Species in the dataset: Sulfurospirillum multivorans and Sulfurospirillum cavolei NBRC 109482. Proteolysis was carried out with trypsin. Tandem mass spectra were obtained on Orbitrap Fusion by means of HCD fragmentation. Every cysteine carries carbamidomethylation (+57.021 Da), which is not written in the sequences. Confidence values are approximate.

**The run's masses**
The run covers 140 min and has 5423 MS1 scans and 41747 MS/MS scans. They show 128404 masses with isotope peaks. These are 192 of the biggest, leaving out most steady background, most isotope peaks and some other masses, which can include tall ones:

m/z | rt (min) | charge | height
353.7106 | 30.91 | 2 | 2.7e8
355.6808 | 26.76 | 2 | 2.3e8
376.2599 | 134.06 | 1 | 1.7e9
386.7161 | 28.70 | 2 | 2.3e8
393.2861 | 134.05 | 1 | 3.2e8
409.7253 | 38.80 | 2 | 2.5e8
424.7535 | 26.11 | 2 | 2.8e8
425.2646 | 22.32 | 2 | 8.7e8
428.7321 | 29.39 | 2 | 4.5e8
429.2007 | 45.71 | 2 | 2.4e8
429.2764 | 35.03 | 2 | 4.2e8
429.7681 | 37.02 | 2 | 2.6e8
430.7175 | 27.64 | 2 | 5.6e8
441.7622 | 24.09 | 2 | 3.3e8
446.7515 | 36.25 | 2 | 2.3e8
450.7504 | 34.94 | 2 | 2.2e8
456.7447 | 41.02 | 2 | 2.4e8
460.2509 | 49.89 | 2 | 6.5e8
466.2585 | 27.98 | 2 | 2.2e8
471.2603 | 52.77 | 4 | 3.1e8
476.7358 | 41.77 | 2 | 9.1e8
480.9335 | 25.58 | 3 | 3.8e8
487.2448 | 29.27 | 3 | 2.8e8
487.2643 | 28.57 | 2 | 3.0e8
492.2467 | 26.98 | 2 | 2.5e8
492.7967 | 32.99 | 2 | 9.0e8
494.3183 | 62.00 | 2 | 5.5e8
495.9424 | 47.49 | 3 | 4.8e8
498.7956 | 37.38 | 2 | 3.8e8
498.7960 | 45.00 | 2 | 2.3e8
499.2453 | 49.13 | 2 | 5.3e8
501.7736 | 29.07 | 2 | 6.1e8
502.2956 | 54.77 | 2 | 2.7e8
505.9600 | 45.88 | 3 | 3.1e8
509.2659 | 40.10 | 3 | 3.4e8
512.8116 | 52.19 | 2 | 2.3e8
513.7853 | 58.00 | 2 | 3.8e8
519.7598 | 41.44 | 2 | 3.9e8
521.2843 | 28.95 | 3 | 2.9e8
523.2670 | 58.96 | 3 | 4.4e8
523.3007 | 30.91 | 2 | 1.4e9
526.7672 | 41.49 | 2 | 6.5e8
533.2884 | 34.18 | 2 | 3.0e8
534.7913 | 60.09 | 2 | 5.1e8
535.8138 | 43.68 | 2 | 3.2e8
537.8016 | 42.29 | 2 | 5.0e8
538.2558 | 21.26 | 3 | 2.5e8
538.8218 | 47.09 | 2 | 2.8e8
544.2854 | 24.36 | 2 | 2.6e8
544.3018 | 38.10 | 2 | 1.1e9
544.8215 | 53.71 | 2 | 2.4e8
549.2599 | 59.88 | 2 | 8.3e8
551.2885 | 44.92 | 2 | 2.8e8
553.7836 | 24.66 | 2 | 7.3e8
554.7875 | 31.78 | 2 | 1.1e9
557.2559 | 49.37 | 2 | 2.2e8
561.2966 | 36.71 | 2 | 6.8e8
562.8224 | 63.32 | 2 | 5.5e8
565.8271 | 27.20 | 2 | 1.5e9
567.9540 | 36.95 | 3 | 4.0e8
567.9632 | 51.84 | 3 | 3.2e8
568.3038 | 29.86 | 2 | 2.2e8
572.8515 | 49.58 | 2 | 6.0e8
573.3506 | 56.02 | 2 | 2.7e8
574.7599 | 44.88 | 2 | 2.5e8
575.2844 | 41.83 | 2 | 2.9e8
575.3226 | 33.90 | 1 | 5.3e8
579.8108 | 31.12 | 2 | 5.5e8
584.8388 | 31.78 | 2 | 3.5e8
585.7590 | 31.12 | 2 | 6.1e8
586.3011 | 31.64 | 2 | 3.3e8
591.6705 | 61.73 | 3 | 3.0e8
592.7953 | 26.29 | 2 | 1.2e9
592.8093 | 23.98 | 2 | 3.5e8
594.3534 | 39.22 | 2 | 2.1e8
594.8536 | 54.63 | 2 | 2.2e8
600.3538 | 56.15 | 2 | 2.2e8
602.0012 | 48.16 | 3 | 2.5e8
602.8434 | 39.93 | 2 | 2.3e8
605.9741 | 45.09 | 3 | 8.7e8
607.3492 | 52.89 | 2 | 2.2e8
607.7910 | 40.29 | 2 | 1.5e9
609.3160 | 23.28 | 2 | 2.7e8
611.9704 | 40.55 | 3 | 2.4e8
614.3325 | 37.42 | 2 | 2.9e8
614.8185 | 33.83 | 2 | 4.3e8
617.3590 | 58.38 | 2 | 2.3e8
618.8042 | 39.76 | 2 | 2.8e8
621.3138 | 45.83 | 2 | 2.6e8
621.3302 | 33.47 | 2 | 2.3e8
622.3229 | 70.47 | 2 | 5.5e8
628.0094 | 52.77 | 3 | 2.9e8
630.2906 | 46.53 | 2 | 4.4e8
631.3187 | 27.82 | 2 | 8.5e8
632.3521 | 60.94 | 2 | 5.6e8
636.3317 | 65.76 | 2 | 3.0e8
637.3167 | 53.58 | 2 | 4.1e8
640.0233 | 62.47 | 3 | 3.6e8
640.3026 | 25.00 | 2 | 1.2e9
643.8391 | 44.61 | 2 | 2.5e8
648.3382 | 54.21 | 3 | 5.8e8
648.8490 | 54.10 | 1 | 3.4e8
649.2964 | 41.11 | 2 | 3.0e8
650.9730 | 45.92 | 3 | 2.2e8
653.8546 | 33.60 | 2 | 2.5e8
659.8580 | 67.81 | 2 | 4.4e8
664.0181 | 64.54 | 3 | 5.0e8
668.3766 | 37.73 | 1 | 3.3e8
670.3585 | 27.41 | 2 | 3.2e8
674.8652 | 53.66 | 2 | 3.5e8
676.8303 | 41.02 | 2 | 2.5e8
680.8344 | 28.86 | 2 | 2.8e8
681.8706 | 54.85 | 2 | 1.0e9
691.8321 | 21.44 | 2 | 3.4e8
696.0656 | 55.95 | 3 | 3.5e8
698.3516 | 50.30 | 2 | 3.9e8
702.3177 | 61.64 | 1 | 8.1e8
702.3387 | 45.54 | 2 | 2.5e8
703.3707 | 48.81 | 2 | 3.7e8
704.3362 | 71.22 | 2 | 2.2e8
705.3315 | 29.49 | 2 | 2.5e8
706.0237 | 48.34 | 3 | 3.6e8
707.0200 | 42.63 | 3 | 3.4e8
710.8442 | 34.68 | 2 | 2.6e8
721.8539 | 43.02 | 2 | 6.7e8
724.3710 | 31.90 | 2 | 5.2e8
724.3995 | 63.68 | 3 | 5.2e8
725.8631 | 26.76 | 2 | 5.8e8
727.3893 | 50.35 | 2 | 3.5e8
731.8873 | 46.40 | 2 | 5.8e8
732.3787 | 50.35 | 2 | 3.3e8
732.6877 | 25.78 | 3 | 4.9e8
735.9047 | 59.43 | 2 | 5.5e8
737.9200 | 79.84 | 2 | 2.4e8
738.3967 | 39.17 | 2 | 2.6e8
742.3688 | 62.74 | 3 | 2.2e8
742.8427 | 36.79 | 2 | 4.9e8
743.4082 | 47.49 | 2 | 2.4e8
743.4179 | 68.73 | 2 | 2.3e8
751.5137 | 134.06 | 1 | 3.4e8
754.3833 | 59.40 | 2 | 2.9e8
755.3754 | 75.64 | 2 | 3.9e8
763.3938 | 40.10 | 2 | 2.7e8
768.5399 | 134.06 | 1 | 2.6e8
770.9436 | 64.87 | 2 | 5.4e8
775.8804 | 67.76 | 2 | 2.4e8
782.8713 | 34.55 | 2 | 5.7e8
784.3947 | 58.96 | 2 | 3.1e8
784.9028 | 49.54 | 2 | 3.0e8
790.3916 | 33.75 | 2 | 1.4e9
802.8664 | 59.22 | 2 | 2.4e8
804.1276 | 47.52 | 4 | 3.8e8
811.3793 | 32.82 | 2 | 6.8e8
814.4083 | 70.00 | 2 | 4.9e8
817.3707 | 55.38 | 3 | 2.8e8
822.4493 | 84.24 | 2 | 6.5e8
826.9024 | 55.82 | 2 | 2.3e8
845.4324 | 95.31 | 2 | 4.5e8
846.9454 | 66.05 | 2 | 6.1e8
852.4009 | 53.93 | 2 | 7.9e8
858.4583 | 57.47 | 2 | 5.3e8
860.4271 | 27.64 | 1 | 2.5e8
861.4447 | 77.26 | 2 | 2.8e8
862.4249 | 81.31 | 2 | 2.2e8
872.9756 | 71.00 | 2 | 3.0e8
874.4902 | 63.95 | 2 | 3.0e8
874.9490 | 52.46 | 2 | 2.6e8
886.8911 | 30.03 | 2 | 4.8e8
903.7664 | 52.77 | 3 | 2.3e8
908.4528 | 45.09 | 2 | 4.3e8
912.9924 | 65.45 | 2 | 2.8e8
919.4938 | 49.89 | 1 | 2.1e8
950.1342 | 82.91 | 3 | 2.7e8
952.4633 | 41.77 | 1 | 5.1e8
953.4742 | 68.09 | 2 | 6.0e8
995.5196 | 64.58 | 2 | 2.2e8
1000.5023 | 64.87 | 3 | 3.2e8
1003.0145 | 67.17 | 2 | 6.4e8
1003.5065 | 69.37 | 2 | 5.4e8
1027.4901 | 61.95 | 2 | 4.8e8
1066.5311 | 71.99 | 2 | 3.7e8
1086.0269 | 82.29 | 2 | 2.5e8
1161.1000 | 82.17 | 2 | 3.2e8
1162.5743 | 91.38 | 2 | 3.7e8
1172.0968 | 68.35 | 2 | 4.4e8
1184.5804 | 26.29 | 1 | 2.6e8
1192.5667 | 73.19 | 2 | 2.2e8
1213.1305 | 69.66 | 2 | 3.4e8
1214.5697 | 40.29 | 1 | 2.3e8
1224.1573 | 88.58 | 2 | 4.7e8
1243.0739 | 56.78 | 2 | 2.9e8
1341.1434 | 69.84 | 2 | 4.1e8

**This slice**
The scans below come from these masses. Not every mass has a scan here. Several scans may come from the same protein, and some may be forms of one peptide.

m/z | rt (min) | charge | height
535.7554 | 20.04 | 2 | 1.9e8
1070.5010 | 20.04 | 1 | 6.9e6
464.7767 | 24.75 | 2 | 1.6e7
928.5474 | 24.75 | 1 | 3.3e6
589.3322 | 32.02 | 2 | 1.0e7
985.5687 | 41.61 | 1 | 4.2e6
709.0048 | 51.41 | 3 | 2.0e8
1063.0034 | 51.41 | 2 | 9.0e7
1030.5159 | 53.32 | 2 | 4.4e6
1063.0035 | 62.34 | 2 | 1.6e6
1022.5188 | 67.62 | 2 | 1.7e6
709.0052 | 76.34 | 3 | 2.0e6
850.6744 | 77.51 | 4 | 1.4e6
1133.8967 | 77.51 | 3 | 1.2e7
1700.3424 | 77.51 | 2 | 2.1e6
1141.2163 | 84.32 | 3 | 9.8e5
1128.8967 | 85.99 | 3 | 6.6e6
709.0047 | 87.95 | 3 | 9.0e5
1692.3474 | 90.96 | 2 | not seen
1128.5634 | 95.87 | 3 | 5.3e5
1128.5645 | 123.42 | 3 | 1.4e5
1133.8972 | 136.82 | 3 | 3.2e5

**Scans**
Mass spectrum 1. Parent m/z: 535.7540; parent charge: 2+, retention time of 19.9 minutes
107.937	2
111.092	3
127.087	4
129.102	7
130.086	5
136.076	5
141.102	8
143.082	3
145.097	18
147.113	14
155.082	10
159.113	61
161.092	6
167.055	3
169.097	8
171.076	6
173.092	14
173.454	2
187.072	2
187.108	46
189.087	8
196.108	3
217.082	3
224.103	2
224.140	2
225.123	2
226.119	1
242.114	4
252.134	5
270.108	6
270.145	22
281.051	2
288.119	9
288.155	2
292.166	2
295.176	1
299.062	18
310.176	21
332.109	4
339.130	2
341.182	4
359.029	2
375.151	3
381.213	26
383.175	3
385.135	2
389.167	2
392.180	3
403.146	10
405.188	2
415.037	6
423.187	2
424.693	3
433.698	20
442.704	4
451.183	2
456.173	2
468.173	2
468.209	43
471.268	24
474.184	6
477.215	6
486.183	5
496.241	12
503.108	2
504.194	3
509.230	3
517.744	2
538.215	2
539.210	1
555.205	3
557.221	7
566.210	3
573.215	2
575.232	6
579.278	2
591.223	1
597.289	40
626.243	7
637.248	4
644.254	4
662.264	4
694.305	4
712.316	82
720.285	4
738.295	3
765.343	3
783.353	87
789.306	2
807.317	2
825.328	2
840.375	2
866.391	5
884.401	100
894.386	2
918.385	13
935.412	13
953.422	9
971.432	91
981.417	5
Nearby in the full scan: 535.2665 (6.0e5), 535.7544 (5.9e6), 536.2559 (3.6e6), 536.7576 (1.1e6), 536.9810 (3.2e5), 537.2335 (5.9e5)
Best hit: VSTADTDAYK (0.99)
Source protein: Outer membrane porin (SMUL_0627, A0AA86ALN7)
Fragment matches:
| m/z | ion |
|---|---|
| 147.11 | y1 |
| 310.18 | y2 |
| 381.21 | y3 |
| 496.24 | y4 |
| 597.29 | y5 |
| 712.32 | y6 |
| 783.35 | y7 |
| 392.18 | y7++ |
| 884.40 | y8 |
| 442.70 | y8++ |
| 971.43 | y9 |
| 187.11 | b2 |
| 288.16 | b3 |
| 129.10 | y1-H2O |
| 130.09 | y1-NH3 |
| 292.17 | y2-H2O |
| 579.28 | y5-H2O |
| 694.31 | y6-H2O |
| 765.34 | y7-H2O |
| 383.18 | y7-H2O++ |
| 866.39 | y8-H2O |
| 433.70 | y8-H2O++ |
| 953.42 | y9-H2O |
| 477.22 | y9-H2O++ |
| 169.10 | b2-H2O |
| 270.15 | b3-H2O |
| 341.18 | b4-H2O |
| 159.11 | a2 |
| 145.10 | TA-CO internal |
| 155.08 | TA-H2O internal |
| 161.09 | ST-CO internal |
| 171.08 | ST-H2O internal |
| 173.09 | TA internal |
| 187.07 | AD internal |
| 189.09 | ST internal |
| 217.08 | DT internal |
| 270.11 | TAD-H2O internal |
| 288.12 | TAD internal |
| 332.11 | DTD internal |
| 375.15 | STAD internal |
| 389.17 | TADT internal |
| 403.15 | ADTD internal |
| 451.18 | TDAY internal |
| 136.08 | Imm-Y |

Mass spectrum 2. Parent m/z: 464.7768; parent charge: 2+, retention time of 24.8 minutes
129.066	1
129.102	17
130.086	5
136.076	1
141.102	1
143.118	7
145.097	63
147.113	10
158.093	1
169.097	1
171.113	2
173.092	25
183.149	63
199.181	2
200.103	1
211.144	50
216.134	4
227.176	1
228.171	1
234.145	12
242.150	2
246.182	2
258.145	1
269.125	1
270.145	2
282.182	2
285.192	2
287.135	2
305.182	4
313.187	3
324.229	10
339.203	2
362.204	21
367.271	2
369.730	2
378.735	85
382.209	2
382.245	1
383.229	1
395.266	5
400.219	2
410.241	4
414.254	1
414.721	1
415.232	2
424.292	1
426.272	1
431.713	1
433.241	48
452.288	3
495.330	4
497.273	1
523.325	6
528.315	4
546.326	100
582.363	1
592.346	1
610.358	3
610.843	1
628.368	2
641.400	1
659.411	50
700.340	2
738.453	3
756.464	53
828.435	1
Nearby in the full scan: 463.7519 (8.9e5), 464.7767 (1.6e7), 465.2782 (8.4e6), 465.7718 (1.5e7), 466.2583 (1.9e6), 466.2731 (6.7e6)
Best hit: TAPLIAGASK (0.99)
Source protein: Outer membrane porin (SMUL_0627, A0AA86ALN7)
Fragment matches:
| m/z | ion |
|---|---|
| 147.11 | y1 |
| 234.15 | y2 |
| 305.18 | y3 |
| 362.20 | y4 |
| 433.24 | y5 |
| 546.33 | y6 |
| 659.41 | y7 |
| 756.46 | y8 |
| 378.74 | y8++ |
| 414.25 | y9++ |
| 173.09 | b2 |
| 270.15 | b3 |
| 383.23 | b4 |
| 129.10 | y1-H2O |
| 130.09 | y1-NH3 |
| 216.13 | y2-H2O |
| 415.23 | y5-H2O |
| 528.32 | y6-H2O |
| 641.40 | y7-H2O |
| 738.45 | y8-H2O |
| 369.73 | y8-H2O++ |
| 145.10 | a2 |
| 242.15 | a3 |
| 129.07 | AG internal |
| 141.10 | AP-CO internal |
| 169.10 | AP internal |
| 183.15 | PL-CO internal |
| 199.18 | LI-CO internal |
| 200.10 | AGA internal |
| 211.14 | PL internal |
| 227.18 | LI internal |
| 282.18 | APL internal |
| 287.14 | AGAS internal |
| 313.19 | IAGA internal |
| 324.23 | PLI internal |
| 395.27 | APLI internal |
| 452.29 | PLIAG internal |
| 523.33 | PLIAGA internal |

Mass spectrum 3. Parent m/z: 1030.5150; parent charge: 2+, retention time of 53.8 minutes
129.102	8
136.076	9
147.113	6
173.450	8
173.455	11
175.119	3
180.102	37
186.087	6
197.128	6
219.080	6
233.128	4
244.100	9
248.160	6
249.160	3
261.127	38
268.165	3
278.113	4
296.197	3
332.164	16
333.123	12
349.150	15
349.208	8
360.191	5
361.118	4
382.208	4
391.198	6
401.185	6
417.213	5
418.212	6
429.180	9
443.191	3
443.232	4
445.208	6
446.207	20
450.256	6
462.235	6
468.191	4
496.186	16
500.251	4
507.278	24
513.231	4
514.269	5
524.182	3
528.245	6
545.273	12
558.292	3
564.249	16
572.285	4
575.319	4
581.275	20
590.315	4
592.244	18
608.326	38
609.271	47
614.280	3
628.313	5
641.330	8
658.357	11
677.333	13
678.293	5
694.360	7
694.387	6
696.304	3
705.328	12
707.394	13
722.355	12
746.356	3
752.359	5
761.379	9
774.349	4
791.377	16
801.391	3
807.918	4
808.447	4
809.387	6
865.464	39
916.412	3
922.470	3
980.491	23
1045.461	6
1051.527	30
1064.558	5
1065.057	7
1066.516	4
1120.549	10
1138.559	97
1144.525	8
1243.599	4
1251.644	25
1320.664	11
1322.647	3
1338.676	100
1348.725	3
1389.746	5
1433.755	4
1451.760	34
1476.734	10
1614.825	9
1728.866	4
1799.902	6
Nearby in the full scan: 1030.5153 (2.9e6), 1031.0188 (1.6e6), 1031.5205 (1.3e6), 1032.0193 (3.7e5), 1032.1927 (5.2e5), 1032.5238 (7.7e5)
Best hit: LM[Oxidation]ANYISISADGTVTGTTTK (0.99)
Source protein: Outer membrane porin (SMUL_0627, A0AA86ALN7)
Fragment matches:
| m/z | ion |
|---|---|
| 147.11 | y1 |
| 248.16 | y2 |
| 349.21 | y3 |
| 450.26 | y4 |
| 507.28 | y5 |
| 608.33 | y6 |
| 707.39 | y7 |
| 808.45 | y8 |
| 865.46 | y9 |
| 980.49 | y10 |
| 1051.53 | y11 |
| 1138.56 | y12 |
| 1251.64 | y13 |
| 1338.68 | y14 |
| 1451.76 | y15 |
| 1614.83 | y16 |
| 807.92 | y16++ |
| 1728.87 | y17 |
| 1799.90 | y18 |
| 261.13 | b2 |
| 332.16 | b3 |
| 446.21 | b4 |
| 609.27 | b5 |
| 722.36 | b6 |
| 809.39 | b7 |
| 922.47 | b8 |
| 129.10 | y1-H2O |
| 590.32 | y6-H2O |
| 1120.55 | y12-H2O |
| 1320.66 | y14-H2O |
| 1433.76 | y15-H2O |
| 197.13 | b2-CH4SO |
| 268.17 | b3-CH4SO |
| 382.21 | b4-CH4SO |
| 429.18 | b4-NH3 |
| 545.27 | b5-CH4SO |
| 592.24 | b5-NH3 |
| 658.36 | b6-CH4SO |
| 705.33 | b6-NH3 |
| 791.38 | b7-H2O |
| 418.21 | a4 |
| 581.28 | a5 |
| 694.36 | a6 |
| 186.09 | AN internal |
| 219.08 | M[Oxidation]A internal |
| 278.11 | NY internal |
| 333.12 | M[Oxidation]AN internal |
| 349.15 | ANY internal |
| 391.20 | NYI internal |
| 462.24 | ANYI internal |
| 496.19 | M[Oxidation]ANY internal |
| 136.08 | Imm-Y |

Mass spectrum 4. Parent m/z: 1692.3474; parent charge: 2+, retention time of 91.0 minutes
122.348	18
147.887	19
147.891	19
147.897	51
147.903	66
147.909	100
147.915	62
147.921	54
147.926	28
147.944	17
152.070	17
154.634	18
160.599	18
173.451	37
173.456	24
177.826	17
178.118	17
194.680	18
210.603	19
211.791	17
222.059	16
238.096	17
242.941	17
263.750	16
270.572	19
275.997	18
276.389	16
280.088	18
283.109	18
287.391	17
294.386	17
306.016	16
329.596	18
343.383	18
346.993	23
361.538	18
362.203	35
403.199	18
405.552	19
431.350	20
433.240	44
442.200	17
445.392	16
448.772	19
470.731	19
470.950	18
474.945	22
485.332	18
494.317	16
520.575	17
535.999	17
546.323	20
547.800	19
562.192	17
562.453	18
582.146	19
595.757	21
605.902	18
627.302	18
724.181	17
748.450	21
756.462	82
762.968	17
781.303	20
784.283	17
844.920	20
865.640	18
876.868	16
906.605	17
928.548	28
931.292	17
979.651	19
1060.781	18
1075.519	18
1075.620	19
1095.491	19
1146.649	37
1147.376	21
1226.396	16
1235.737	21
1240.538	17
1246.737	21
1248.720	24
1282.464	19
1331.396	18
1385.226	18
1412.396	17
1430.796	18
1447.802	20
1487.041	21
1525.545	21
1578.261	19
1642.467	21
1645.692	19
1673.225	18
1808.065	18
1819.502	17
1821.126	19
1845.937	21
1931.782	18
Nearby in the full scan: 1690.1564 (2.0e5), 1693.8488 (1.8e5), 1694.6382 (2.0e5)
Compared with scan 2, this peptide measures about 2455.14 Da heavier. Recurring here: scan 2's y4, y5, y6 and y8.
Best hit: TAYTSVSSDDNVILGMGNGAGGAVAFTAPLIAGASK (0.90)
Source protein: Outer membrane porin (SMUL_0627, A0AA86ALN7)
Fragment matches:
| m/z | ion |
|---|---|
| 362.20 | y4 |
| 433.24 | y5 |
| 546.32 | y6 |
| 756.46 | y8 |
| 928.55 | y10 |
| 1075.62 | y11 |
| 1146.65 | y12 |
| 1430.80 | y16 |
| 1240.54 | b12 |

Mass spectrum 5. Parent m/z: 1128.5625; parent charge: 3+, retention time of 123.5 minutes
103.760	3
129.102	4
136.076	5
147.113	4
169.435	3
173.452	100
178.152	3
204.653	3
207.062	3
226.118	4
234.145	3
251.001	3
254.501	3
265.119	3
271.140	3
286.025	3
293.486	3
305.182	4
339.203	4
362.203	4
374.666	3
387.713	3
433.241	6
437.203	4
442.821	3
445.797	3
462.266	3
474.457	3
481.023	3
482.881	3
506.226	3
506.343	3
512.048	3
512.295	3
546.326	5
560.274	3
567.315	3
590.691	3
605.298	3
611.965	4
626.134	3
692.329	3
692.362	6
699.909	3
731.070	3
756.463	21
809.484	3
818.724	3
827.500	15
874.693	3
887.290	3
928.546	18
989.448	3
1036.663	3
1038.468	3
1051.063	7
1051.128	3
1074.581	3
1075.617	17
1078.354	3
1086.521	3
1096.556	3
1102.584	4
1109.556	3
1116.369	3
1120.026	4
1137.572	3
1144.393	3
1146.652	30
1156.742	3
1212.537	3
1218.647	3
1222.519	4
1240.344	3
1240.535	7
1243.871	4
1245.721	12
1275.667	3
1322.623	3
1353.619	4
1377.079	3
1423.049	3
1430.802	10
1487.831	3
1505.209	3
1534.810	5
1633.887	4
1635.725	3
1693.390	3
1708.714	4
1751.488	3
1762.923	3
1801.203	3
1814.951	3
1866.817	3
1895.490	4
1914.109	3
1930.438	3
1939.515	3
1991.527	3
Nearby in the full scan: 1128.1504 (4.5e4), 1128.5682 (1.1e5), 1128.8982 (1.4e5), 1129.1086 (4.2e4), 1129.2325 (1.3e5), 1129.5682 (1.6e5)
Same neutral mass as scan 4, at another charge, but 32 min later. Recurring here: scan 4's y4, y5, y6, y8, y10, y11, y12 and y16.
Best hit: TAYTSVSSDDNVILGMGNGAGGAVAFTAPLIAGASK (0.90)
Source protein: Outer membrane porin (SMUL_0627, A0AA86ALN7)
Fragment matches:
| m/z | ion |
|---|---|
| 147.11 | y1 |
| 234.15 | y2 |
| 305.18 | y3 |
| 362.20 | y4 |
| 433.24 | y5 |
| 546.33 | y6 |
| 756.46 | y8 |
| 827.50 | y9 |
| 928.55 | y10 |
| 1075.62 | y11 |
| 1146.65 | y12 |
| 1245.72 | y13 |
| 1430.80 | y16 |
| 437.20 | b4 |
| 1240.54 | b12 |
| 1353.62 | b13 |
| 129.10 | y1-H2O |
| 809.48 | y9-H2O |
| 506.23 | b5-H2O |
| 605.30 | b6-H2O |
| 692.33 | b7-H2O |
| 1222.52 | b12-H2O |
| 1212.54 | a12 |
| 136.08 | Imm-Y |

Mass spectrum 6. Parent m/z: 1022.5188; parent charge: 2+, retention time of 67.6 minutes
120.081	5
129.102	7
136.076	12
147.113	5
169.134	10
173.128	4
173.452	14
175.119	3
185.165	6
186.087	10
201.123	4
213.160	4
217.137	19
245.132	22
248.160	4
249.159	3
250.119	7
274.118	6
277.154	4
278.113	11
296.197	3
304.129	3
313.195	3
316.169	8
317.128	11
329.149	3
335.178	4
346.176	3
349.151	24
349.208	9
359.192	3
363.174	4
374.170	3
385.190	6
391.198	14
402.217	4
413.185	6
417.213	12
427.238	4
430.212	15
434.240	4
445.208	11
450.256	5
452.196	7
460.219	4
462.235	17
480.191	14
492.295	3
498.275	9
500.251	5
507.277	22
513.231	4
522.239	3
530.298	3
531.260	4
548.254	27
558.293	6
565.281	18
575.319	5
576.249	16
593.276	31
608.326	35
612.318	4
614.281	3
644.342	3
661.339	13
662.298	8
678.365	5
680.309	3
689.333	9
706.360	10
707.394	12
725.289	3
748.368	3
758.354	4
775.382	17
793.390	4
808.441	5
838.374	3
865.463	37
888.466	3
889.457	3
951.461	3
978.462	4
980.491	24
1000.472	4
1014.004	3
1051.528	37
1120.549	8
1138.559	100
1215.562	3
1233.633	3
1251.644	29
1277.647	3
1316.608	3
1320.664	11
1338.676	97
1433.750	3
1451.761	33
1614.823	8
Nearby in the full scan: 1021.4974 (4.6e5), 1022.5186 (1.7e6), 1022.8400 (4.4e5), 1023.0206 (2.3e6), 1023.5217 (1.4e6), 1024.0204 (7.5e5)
Against scan 3, the neutral mass is about 15.99 Da lighter. The peaks in common include scan 3's y9, y10, y11, y12, y13, y14, y15 and y16. Moved by the same mass: scan 3's b2 to 245.13, b3 to 316.17, b4 to 430.21, b5 to 593.28, b6 to 706.36.
Best hit: LMANYISISADGTVTGTTTK (0.99)
Source protein: Outer membrane porin (SMUL_0627, A0AA86ALN7)
Fragment matches:
| m/z | ion |
|---|---|
| 147.11 | y1 |
| 248.16 | y2 |
| 349.21 | y3 |
| 450.26 | y4 |
| 507.28 | y5 |
| 608.33 | y6 |
| 707.39 | y7 |
| 808.44 | y8 |
| 865.46 | y9 |
| 980.49 | y10 |
| 1051.53 | y11 |
| 1138.56 | y12 |
| 1251.64 | y13 |
| 1338.68 | y14 |
| 1451.76 | y15 |
| 1614.82 | y16 |
| 245.13 | b2 |
| 316.17 | b3 |
| 430.21 | b4 |
| 593.28 | b5 |
| 706.36 | b6 |
| 793.39 | b7 |
| 129.10 | y1-H2O |
| 1120.55 | y12-H2O |
| 1233.63 | y13-H2O |
| 1320.66 | y14-H2O |
| 1433.75 | y15-H2O |
| 413.19 | b4-NH3 |
| 576.25 | b5-NH3 |
| 689.33 | b6-NH3 |
| 775.38 | b7-H2O |
| 888.47 | b8-H2O |
| 889.46 | b8-NH3 |
| 217.14 | a2 |
| 402.22 | a4 |
| 565.28 | a5 |
| 678.37 | a6 |
| 1014.00 | precursor-NH3++ |
| 173.13 | IS-CO internal |
| 186.09 | AN internal |
| 201.12 | IS internal |
| 249.16 | YI-CO internal |
| 250.12 | NY-CO internal |
| 277.15 | YI internal |
| 278.11 | NY internal |
| 317.13 | MAN internal |
| 349.15 | ANY internal |
| 359.19 | SISA internal |
| 391.20 | NYI internal |
| 462.24 | ANYI internal |
| 480.19 | MANY internal |
| 136.08 | Imm-Y |

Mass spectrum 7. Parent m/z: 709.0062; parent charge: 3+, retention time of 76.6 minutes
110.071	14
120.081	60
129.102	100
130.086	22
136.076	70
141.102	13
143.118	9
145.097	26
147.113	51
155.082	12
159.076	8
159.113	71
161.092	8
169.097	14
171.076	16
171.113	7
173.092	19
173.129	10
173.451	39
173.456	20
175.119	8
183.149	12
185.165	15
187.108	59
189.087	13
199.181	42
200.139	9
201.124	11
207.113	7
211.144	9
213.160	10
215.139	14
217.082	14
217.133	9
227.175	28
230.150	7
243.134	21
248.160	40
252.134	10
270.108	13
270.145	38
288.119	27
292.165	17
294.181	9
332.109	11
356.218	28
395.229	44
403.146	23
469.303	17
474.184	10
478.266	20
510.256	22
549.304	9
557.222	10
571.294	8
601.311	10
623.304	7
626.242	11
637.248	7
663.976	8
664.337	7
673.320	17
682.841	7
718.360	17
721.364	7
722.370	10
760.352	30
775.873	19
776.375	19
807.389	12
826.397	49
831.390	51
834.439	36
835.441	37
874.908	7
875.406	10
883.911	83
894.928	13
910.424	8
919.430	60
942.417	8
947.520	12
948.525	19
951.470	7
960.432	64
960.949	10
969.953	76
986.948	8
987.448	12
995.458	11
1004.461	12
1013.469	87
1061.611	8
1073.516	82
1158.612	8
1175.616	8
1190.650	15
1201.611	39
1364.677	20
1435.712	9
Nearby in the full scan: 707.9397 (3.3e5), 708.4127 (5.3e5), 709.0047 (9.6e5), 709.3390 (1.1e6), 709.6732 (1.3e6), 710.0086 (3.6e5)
Against scan 1, the neutral mass is about 1054.50 Da heavier. Shared peaks include that scan's b2 and y1. Shifted by that mass, divided by the ion's charge: that scan's y2 to 1364.68 (y11 here), y3 to 1435.71 (y12 here), y7++ to 919.43 (y16++ here), y8++ to 969.95 (y17++ here).
Best hit: VSTADTDAYKIEASYDFTK (0.99)
Source protein: Outer membrane porin (SMUL_0627, A0AA86ALN7)
Fragment matches:
| m/z | ion |
|---|---|
| 147.11 | y1 |
| 248.16 | y2 |
| 395.23 | y3 |
| 510.26 | y4 |
| 673.32 | y5 |
| 760.35 | y6 |
| 831.39 | y7 |
| 960.43 | y8 |
| 1073.52 | y9 |
| 1201.61 | y10 |
| 601.31 | y10++ |
| 1364.68 | y11 |
| 682.84 | y11++ |
| 1435.71 | y12 |
| 718.36 | y12++ |
| 775.87 | y13++ |
| 826.40 | y14++ |
| 883.91 | y15++ |
| 919.43 | y16++ |
| 969.95 | y17++ |
| 1013.47 | y18++ |
| 187.11 | b2 |
| 129.10 | y1-H2O |
| 130.09 | y1-NH3 |
| 230.15 | y2-H2O |
| 942.42 | y8-H2O |
| 874.91 | y15-H2O++ |
| 910.42 | y16-H2O++ |
| 960.95 | y17-H2O++ |
| 1004.46 | y18-H2O++ |
| 169.10 | b2-H2O |
| 270.15 | b3-H2O |
| 159.11 | a2 |
| 145.10 | TA-CO internal |
| 155.08 | TA-H2O internal |
| 159.08 | AS internal |
| 161.09 | ST-CO internal |
| 171.08 | ST-H2O internal |
| 173.09 | TA internal |
| 189.09 | ST internal |
| 215.14 | IE-CO internal |
| 217.08 | DT internal |
| 243.13 | IE internal |
| 270.11 | TAD-H2O internal |
| 288.12 | TAD internal |
| 292.17 | YK internal |
| 332.11 | DTD internal |
| 403.15 | ADTD internal |
| 120.08 | Imm-F |
| 136.08 | Imm-Y |
| 776.38 | y13++ 13C |
| 875.41 | y15-H2O++ 13C |

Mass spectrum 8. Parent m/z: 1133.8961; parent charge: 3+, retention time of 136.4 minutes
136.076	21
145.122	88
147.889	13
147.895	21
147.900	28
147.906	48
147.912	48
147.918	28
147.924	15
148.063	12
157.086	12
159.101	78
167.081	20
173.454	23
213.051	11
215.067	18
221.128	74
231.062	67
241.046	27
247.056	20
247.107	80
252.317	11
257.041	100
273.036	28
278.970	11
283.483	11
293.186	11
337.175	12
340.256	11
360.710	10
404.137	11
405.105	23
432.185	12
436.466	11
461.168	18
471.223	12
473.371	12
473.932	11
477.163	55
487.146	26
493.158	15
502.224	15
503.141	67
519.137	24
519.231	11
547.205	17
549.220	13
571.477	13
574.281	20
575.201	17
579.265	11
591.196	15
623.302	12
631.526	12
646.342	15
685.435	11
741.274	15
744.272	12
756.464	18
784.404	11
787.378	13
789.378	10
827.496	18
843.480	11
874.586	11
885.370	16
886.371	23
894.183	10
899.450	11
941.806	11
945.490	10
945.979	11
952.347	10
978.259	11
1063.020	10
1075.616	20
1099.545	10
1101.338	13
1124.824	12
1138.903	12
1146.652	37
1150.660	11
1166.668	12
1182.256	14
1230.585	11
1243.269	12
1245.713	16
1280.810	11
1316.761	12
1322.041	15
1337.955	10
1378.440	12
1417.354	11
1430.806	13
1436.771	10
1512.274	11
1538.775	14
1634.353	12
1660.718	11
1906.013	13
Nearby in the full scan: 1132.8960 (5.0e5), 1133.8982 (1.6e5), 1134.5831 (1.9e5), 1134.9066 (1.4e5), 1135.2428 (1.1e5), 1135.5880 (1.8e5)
Against scan 4, this peptide measures about 15.99 Da heavier. Shared peaks include scan 4's y8, y11, y12 and y16.
Best hit: TAYTSVSSDDNVILGM[Oxidation]GNGAGGAVAFTAPLIAGASK (0.60)
Source protein: Outer membrane porin (SMUL_0627, A0AA86ALN7), if the peptide is right
Fragment matches:
| m/z | ion |
|---|---|
| 756.46 | y8 |
| 827.50 | y9 |
| 1075.62 | y11 |
| 1146.65 | y12 |
| 1245.71 | y13 |
| 1316.76 | y14 |
| 1430.81 | y16 |
| 623.30 | b6 |
| 136.08 | Imm-Y |

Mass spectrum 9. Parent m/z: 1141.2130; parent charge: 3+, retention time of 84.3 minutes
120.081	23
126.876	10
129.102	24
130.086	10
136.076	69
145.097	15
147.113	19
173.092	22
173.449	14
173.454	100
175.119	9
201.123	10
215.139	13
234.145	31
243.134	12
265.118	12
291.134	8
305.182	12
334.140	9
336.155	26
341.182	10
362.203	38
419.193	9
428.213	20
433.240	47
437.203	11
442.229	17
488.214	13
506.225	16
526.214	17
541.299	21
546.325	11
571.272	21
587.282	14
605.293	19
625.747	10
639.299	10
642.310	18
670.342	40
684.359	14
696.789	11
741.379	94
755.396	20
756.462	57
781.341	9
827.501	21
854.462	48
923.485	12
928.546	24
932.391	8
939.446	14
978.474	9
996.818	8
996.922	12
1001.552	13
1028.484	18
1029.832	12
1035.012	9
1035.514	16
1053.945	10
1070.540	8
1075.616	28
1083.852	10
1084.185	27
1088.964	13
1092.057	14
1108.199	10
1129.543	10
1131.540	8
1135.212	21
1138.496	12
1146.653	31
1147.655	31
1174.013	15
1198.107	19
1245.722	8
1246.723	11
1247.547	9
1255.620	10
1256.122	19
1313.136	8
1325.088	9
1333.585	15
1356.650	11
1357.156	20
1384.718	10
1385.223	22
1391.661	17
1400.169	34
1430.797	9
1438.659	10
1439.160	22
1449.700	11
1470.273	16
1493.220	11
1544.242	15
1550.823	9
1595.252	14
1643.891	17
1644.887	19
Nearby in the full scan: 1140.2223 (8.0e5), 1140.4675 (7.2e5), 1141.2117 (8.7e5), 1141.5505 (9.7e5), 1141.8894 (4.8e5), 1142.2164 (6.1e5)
Best hit: not identified

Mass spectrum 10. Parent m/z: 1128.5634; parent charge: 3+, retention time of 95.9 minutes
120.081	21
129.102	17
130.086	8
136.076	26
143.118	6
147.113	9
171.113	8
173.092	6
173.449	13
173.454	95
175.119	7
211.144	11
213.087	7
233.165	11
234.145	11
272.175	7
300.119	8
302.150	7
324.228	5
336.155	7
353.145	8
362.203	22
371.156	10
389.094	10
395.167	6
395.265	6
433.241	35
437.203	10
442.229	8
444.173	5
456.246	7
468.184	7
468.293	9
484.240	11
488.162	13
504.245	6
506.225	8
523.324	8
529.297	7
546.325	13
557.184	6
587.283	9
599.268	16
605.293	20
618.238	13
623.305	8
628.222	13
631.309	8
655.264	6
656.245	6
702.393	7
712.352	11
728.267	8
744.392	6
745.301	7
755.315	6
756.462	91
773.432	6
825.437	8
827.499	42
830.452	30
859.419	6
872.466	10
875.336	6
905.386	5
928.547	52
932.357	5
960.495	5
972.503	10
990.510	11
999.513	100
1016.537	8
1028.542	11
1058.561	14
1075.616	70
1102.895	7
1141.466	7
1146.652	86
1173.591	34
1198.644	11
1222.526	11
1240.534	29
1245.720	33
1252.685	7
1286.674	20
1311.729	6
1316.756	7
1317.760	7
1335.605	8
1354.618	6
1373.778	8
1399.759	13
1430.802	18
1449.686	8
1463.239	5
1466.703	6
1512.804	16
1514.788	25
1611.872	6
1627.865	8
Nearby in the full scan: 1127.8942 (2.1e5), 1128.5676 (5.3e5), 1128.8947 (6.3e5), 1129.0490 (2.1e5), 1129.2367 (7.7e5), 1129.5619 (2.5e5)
The same precursor as scan 5, but 28 min earlier. The peaks in common include that scan's y6, y8, y9, y10, y11, y12, y13 and y16.
Best hit: TAYTSVSSDDNVILGMGNGAGGAVAFTAPLIAGASK (0.99)
Source protein: Outer membrane porin (SMUL_0627, A0AA86ALN7)
Fragment matches:
| m/z | ion |
|---|---|
| 147.11 | y1 |
| 234.15 | y2 |
| 362.20 | y4 |
| 433.24 | y5 |
| 546.33 | y6 |
| 756.46 | y8 |
| 827.50 | y9 |
| 928.55 | y10 |
| 1075.62 | y11 |
| 1146.65 | y12 |
| 1245.72 | y13 |
| 1316.76 | y14 |
| 1373.78 | y15 |
| 1430.80 | y16 |
| 173.09 | b2 |
| 336.16 | b3 |
| 437.20 | b4 |
| 623.31 | b6 |
| 1141.47 | b11 |
| 1240.53 | b12 |
| 1466.70 | b14 |
| 129.10 | y1-H2O |
| 130.09 | y1-NH3 |
| 529.30 | y6-NH3 |
| 506.23 | b5-H2O |
| 605.29 | b6-H2O |
| 1222.53 | b12-H2O |
| 1335.61 | b13-H2O |
| 1449.69 | b14-NH3 |
| 143.12 | LG-CO internal |
| 171.11 | LG internal |
| 211.14 | PL internal |
| 324.23 | PLI internal |
| 395.27 | APLI internal |
| 442.23 | DNVI internal |
| 444.17 | DDNV internal |
| 523.32 | PLIAGA internal |
| 120.08 | Imm-F |
| 136.08 | Imm-Y |
| 1317.76 | y14 13C |

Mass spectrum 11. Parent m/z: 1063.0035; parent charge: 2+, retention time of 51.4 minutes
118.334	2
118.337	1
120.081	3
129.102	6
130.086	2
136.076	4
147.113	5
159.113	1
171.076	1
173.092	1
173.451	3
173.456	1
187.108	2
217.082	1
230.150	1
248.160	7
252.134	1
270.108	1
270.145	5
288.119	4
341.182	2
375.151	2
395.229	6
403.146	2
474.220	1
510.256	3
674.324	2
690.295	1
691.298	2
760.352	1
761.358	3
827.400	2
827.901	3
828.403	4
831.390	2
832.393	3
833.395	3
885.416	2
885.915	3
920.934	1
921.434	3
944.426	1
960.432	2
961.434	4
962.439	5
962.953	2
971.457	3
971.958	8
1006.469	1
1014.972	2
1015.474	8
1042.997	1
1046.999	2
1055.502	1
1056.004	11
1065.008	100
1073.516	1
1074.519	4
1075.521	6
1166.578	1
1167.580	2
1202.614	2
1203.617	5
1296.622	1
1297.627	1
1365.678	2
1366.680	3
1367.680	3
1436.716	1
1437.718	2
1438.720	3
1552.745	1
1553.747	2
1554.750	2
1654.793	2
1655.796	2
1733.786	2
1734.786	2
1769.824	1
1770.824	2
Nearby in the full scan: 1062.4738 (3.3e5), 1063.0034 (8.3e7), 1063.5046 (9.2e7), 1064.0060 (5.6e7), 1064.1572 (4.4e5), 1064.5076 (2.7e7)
The same neutral mass as scan 7, at another charge, but 25 min earlier. Recurring here: scan 7's y1, y2, y3, y4, y6, y7, y8 and y9.
Best hit: VSTADTDAYKIEASYDFTK (0.99)
Source protein: Outer membrane porin (SMUL_0627, A0AA86ALN7)
Fragment matches:
| m/z | ion |
|---|---|
| 147.11 | y1 |
| 248.16 | y2 |
| 395.23 | y3 |
| 510.26 | y4 |
| 760.35 | y6 |
| 831.39 | y7 |
| 960.43 | y8 |
| 1073.52 | y9 |
| 187.11 | b2 |
| 474.22 | b5 |
| 690.30 | b7 |
| 129.10 | y1-H2O |
| 130.09 | y1-NH3 |
| 230.15 | y2-H2O |
| 1055.50 | y9-H2O |
| 961.43 | y17-NH3++ |
| 270.15 | b3-H2O |
| 341.18 | b4-H2O |
| 674.32 | b13-H2O++ |
| 159.11 | a2 |
| 120.08 | Imm-F |
| 136.08 | Imm-Y |

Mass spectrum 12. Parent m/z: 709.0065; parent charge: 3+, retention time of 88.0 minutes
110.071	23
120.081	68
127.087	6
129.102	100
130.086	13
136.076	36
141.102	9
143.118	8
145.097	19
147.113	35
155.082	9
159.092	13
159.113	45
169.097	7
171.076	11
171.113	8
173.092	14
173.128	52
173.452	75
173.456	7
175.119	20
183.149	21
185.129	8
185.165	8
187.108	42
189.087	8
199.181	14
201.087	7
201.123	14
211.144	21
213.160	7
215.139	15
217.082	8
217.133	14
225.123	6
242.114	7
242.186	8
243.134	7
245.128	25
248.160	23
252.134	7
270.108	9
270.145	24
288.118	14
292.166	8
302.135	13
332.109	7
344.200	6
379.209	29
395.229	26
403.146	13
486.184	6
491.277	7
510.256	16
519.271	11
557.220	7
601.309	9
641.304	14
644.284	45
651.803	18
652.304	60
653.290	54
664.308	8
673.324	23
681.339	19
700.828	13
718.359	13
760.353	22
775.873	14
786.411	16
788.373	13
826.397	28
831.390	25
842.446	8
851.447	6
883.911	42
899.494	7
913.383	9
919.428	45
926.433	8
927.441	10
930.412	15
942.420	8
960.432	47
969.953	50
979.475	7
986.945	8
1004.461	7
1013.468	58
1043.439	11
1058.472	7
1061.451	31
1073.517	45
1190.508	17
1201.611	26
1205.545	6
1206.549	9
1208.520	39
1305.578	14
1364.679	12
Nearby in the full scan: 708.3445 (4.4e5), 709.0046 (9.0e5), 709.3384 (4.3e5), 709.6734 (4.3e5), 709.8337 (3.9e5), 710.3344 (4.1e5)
Same precursor as scan 7, but 11 min later. Recurring here: scan 7's y11, y12++, y13++, y14++, y15++, y16++, y17++ and y18++.
Best hit: VSTADTDAYKIEASYDFTK (0.99)
Source protein: Outer membrane porin (SMUL_0627, A0AA86ALN7)
Fragment matches:
| m/z | ion |
|---|---|
| 147.11 | y1 |
| 248.16 | y2 |
| 395.23 | y3 |
| 510.26 | y4 |
| 673.32 | y5 |
| 760.35 | y6 |
| 831.39 | y7 |
| 960.43 | y8 |
| 1073.52 | y9 |
| 1201.61 | y10 |
| 601.31 | y10++ |
| 1364.68 | y11 |
| 718.36 | y12++ |
| 775.87 | y13++ |
| 826.40 | y14++ |
| 883.91 | y15++ |
| 919.43 | y16++ |
| 969.95 | y17++ |
| 1013.47 | y18++ |
| 187.11 | b2 |
| 129.10 | y1-H2O |
| 130.09 | y1-NH3 |
| 942.42 | y8-H2O |
| 1004.46 | y18-H2O++ |
| 169.10 | b2-H2O |
| 270.15 | b3-H2O |
| 930.41 | b17-H2O++ |
| 159.11 | a2 |
| 145.10 | TA-CO internal |
| 155.08 | TA-H2O internal |
| 171.08 | ST-H2O internal |
| 173.09 | TA internal |
| 189.09 | ST internal |
| 201.09 | EA internal |
| 215.14 | IE-CO internal |
| 217.08 | DT internal |
| 225.12 | IE-H2O internal |
| 242.19 | KI internal |
| 243.13 | IE internal |
| 270.11 | TAD-H2O internal |
| 288.12 | TAD internal |
| 292.17 | YK internal |
| 332.11 | DTD internal |
| 403.15 | ADTD internal |
| 120.08 | Imm-F |
| 136.08 | Imm-Y |

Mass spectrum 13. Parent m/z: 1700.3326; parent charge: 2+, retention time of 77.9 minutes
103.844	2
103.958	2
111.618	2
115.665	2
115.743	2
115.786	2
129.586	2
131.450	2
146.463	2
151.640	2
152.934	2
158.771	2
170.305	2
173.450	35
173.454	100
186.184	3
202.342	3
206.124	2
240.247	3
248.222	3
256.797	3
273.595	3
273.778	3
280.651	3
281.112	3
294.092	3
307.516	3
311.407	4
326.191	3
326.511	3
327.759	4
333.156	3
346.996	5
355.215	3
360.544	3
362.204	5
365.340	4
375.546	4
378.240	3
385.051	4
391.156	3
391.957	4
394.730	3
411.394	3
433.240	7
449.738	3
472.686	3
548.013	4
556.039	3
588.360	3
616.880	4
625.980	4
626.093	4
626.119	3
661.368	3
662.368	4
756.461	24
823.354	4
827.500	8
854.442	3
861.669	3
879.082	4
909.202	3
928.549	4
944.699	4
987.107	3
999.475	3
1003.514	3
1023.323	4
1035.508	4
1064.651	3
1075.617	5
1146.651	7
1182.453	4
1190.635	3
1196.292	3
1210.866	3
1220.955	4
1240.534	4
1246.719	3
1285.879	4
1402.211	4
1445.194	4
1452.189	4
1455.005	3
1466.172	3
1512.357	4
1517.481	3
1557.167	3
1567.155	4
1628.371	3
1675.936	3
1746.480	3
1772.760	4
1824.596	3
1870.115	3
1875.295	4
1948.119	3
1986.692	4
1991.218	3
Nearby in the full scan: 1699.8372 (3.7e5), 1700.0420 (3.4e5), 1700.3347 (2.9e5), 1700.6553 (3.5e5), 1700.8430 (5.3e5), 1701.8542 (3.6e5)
Compared with scan 4, the neutral mass is about 15.97 Da heavier. The peaks in common include that scan's b12, y4, y5, y8, y10, y11 and y12.
Best hit: TAYTSVSSDDNVILGM[Oxidation]GNGAGGAVAFTAPLIAGASK (0.60)
Source protein: Outer membrane porin (SMUL_0627, A0AA86ALN7), if the peptide is right
Fragment matches:
| m/z | ion |
|---|---|
| 362.20 | y4 |
| 433.24 | y5 |
| 756.46 | y8 |
| 827.50 | y9 |
| 928.55 | y10 |
| 1075.62 | y11 |
| 1146.65 | y12 |
| 1240.53 | b12 |

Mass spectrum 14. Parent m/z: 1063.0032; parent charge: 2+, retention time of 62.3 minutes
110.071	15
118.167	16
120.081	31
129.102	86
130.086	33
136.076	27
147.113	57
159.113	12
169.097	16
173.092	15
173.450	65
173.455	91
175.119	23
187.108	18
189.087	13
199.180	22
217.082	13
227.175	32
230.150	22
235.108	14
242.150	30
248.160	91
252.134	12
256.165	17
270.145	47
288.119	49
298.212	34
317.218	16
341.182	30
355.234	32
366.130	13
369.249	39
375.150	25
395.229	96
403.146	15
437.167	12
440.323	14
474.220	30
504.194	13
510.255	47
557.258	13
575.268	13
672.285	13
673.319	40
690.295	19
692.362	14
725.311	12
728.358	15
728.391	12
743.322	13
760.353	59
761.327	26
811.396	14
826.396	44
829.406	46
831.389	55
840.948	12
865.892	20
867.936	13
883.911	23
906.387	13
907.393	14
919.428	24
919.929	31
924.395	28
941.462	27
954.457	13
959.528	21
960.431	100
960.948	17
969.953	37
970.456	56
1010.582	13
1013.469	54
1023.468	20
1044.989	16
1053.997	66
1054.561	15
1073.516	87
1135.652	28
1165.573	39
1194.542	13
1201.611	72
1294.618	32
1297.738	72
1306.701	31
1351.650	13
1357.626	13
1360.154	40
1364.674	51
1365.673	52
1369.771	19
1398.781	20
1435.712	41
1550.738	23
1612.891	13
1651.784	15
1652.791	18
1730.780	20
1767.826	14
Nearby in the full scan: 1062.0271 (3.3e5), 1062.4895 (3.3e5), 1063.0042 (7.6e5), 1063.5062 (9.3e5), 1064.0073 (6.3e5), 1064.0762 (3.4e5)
Same precursor as scan 11, but 11 min later. The peaks in common include that scan's y1, y2, y3, y4, y6, y7, y8 and y9.
Best hit: VSTADTDAYKIEASYDFTK (0.99)
Source protein: Outer membrane porin (SMUL_0627, A0AA86ALN7)
Fragment matches:
| m/z | ion |
|---|---|
| 147.11 | y1 |
| 248.16 | y2 |
| 395.23 | y3 |
| 510.26 | y4 |
| 673.32 | y5 |
| 760.35 | y6 |
| 831.39 | y7 |
| 960.43 | y8 |
| 1073.52 | y9 |
| 1201.61 | y10 |
| 1364.67 | y11 |
| 1435.71 | y12 |
| 1550.74 | y13 |
| 1651.78 | y14 |
| 826.40 | y14++ |
| 883.91 | y15++ |
| 919.43 | y16++ |
| 969.95 | y17++ |
| 1013.47 | y18++ |
| 187.11 | b2 |
| 474.22 | b5 |
| 575.27 | b6 |
| 690.30 | b7 |
| 761.33 | b8 |
| 924.40 | b9 |
| 1165.57 | b11 |
| 1294.62 | b12 |
| 1730.78 | b16 |
| 865.89 | b16++ |
| 129.10 | y1-H2O |
| 130.09 | y1-NH3 |
| 230.15 | y2-H2O |
| 960.95 | y17-H2O++ |
| 169.10 | b2-H2O |
| 270.15 | b3-H2O |
| 341.18 | b4-H2O |
| 557.26 | b6-H2O |
| 672.29 | b7-H2O |
| 743.32 | b8-H2O |
| 906.39 | b9-H2O |
| 159.11 | a2 |
| 1054.00 | precursor-H2O++ |
| 173.09 | TA internal |
| 189.09 | ST internal |
| 217.08 | DT internal |
| 235.11 | AY internal |
| 288.12 | TAD internal |
| 366.13 | SYD internal |
| 375.15 | STAD internal |
| 403.15 | ADTD internal |
| 437.17 | ASYD internal |
| 120.08 | Imm-F |
| 136.08 | Imm-Y |
| 907.39 | b9-H2O 13C |
| 919.93 | y16++ 13C |
| 970.46 | y17++ 13C |
| 1365.67 | y11 13C |
| 1652.79 | y14 13C |

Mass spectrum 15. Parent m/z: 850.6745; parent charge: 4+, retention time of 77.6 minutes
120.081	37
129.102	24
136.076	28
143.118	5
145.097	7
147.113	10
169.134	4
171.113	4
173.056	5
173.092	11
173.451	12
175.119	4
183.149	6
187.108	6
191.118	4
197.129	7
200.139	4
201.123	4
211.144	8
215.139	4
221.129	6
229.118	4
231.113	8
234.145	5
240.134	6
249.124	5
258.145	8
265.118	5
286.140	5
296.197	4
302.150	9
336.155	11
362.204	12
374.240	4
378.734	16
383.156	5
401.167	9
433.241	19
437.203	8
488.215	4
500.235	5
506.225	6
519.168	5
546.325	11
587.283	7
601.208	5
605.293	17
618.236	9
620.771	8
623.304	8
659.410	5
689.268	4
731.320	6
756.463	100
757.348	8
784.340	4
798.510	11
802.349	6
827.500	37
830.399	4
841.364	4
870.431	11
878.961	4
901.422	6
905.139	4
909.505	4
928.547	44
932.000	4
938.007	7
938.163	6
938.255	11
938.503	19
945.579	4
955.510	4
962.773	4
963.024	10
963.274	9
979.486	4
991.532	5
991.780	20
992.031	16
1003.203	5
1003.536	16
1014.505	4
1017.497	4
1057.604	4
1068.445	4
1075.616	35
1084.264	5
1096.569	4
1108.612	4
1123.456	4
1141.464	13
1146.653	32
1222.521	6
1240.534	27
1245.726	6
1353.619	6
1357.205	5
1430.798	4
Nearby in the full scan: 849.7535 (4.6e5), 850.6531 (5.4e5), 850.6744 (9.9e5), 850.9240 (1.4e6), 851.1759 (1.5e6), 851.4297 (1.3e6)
Compared with scan 4, the neutral mass is about 15.99 Da heavier. Recurring here: scan 4's y4, y5, y6, y8, y10, y11, y12 and y16.
Best hit: TAYTSVSSDDNVILGM[Oxidation]GNGAGGAVAFTAPLIAGASK (0.99)
Source protein: Outer membrane porin (SMUL_0627, A0AA86ALN7)
Fragment matches:
| m/z | ion |
|---|---|
| 147.11 | y1 |
| 234.15 | y2 |
| 362.20 | y4 |
| 433.24 | y5 |
| 546.33 | y6 |
| 659.41 | y7 |
| 756.46 | y8 |
| 378.73 | y8++ |
| 827.50 | y9 |
| 928.55 | y10 |
| 1075.62 | y11 |
| 1146.65 | y12 |
| 1245.73 | y13 |
| 1430.80 | y16 |
| 173.09 | b2 |
| 336.16 | b3 |
| 437.20 | b4 |
| 623.30 | b6 |
| 1141.46 | b11 |
| 1240.53 | b12 |
| 1353.62 | b13 |
| 129.10 | y1-H2O |
| 1057.60 | y11-H2O |
| 506.23 | b5-H2O |
| 605.29 | b6-H2O |
| 1123.46 | b11-H2O |
| 1222.52 | b12-H2O |
| 145.10 | a2 |
| 143.12 | LG-CO internal |
| 171.11 | LG internal |
| 183.15 | PL-CO internal |
| 187.11 | SV internal |
| 211.14 | PL internal |
| 221.13 | FT-CO internal |
| 231.11 | FT-H2O internal |
| 249.12 | FT internal |
| 265.12 | YT internal |
| 120.08 | Imm-F |
| 136.08 | Imm-Y |

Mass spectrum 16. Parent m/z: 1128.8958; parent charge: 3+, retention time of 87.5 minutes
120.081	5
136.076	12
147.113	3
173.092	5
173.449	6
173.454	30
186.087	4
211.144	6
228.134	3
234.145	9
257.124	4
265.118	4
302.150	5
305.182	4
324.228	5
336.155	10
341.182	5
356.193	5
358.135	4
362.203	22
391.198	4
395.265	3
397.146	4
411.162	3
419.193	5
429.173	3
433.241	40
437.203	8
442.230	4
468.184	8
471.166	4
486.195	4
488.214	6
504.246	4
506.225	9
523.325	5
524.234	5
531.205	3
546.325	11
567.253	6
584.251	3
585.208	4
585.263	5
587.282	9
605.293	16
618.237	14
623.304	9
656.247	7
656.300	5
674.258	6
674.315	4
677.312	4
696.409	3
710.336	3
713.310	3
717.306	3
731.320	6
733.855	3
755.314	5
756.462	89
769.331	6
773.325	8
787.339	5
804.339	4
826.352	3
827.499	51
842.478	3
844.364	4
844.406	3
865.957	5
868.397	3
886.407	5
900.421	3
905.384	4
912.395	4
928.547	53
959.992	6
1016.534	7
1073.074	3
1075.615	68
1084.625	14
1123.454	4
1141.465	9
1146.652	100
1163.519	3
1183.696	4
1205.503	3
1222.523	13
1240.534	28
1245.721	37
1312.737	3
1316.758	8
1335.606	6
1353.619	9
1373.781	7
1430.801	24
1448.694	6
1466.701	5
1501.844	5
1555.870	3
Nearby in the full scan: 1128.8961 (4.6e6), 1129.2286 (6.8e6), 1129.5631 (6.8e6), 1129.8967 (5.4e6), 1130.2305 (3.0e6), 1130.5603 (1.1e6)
Against scan 4, this peptide measures about 0.99 Da heavier. The peaks in common include scan 4's y4, y5, y6, y8, y10, y11, y12 and y16.
Best hit: TAYTSVSSDDNVILGMGN[Deamidated]GAGGAVAFTAPLIAGASK (0.90)
Source protein: Outer membrane porin (SMUL_0627, A0AA86ALN7)
Fragment matches:
| m/z | ion |
|---|---|
| 147.11 | y1 |
| 234.15 | y2 |
| 305.18 | y3 |
| 362.20 | y4 |
| 433.24 | y5 |
| 546.33 | y6 |
| 756.46 | y8 |
| 827.50 | y9 |
| 928.55 | y10 |
| 1075.62 | y11 |
| 1146.65 | y12 |
| 1245.72 | y13 |
| 1316.76 | y14 |
| 1373.78 | y15 |
| 1430.80 | y16 |
| 1501.84 | y17 |
| 865.96 | y20++ |
| 959.99 | y22++ |
| 1016.53 | y23++ |
| 1073.07 | y24++ |
| 173.09 | b2 |
| 336.16 | b3 |
| 437.20 | b4 |
| 524.23 | b5 |
| 623.30 | b6 |
| 710.34 | b7 |
| 912.40 | b9 |
| 1141.47 | b11 |
| 1240.53 | b12 |
| 1353.62 | b13 |
| 1466.70 | b14 |
| 419.19 | b4-H2O |
| 506.23 | b5-H2O |
| 605.29 | b6-H2O |
| 1123.45 | b11-H2O |
| 1222.52 | b12-H2O |
| 1335.61 | b13-H2O |
| 1448.69 | b14-H2O |
| 186.09 | GAG internal |
| 211.14 | PL internal |
| 228.13 | GAV internal |
| 257.12 | AGGA internal |
| 265.12 | YT internal |
| 324.23 | PLI internal |
| 391.20 | AFTA internal |
| 395.27 | APLI internal |
| 442.23 | DNVI internal |
| 523.33 | PLIAGA internal |
| 120.08 | Imm-F |
| 136.08 | Imm-Y |

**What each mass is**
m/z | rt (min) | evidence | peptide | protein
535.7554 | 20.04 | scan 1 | VSTADTDAYK | Outer membrane porin (A0AA86ALN7)
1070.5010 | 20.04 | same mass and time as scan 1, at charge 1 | VSTADTDAYK | Outer membrane porin (A0AA86ALN7)
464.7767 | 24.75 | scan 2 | TAPLIAGASK | Outer membrane porin (A0AA86ALN7)
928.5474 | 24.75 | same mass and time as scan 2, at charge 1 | TAPLIAGASK | Outer membrane porin (A0AA86ALN7)
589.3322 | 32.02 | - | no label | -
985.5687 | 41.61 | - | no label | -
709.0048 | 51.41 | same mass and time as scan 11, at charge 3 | VSTADTDAYKIEASYDFTK | Outer membrane porin (A0AA86ALN7)
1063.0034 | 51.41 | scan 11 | VSTADTDAYKIEASYDFTK | Outer membrane porin (A0AA86ALN7)
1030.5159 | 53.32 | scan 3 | LM[Oxidation]ANYISISADGTVTGTTTK | Outer membrane porin (A0AA86ALN7)
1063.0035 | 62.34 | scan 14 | VSTADTDAYKIEASYDFTK | Outer membrane porin (A0AA86ALN7)
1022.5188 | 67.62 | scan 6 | LMANYISISADGTVTGTTTK | Outer membrane porin (A0AA86ALN7)
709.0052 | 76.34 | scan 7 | VSTADTDAYKIEASYDFTK | Outer membrane porin (A0AA86ALN7)
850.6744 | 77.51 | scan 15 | TAYTSVSSDDNVILGM[Oxidation]GNGAGGAVAFTAPLIAGASK | Outer membrane porin (A0AA86ALN7)
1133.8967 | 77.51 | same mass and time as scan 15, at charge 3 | TAYTSVSSDDNVILGM[Oxidation]GNGAGGAVAFTAPLIAGASK | Outer membrane porin (A0AA86ALN7)
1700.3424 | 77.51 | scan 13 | TAYTSVSSDDNVILGM[Oxidation]GNGAGGAVAFTAPLIAGASK (uncertain) | Outer membrane porin (A0AA86ALN7), if the peptide is right
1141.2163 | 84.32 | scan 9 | no label | -
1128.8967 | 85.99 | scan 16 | TAYTSVSSDDNVILGMGN[Deamidated]GAGGAVAFTAPLIAGASK | Outer membrane porin (A0AA86ALN7)
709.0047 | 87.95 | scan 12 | VSTADTDAYKIEASYDFTK | Outer membrane porin (A0AA86ALN7)
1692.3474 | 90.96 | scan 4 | TAYTSVSSDDNVILGMGNGAGGAVAFTAPLIAGASK | Outer membrane porin (A0AA86ALN7)
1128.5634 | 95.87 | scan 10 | TAYTSVSSDDNVILGMGNGAGGAVAFTAPLIAGASK | Outer membrane porin (A0AA86ALN7)
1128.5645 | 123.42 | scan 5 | TAYTSVSSDDNVILGMGNGAGGAVAFTAPLIAGASK | Outer membrane porin (A0AA86ALN7)
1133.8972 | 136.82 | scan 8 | TAYTSVSSDDNVILGM[Oxidation]GNGAGGAVAFTAPLIAGASK (uncertain) | Outer membrane porin (A0AA86ALN7), if the peptide is right

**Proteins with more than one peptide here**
- Scans 1, 2, 3, 4, 5, 6, 7, 10, 11, 12, 14, 15 and 16: 5 peptides of Outer membrane porin (SMUL_0627, A0AA86ALN7). These scans cover residues 305-359 and 367-386 of its 442 residues. Scans 8 and 13 may belong here too.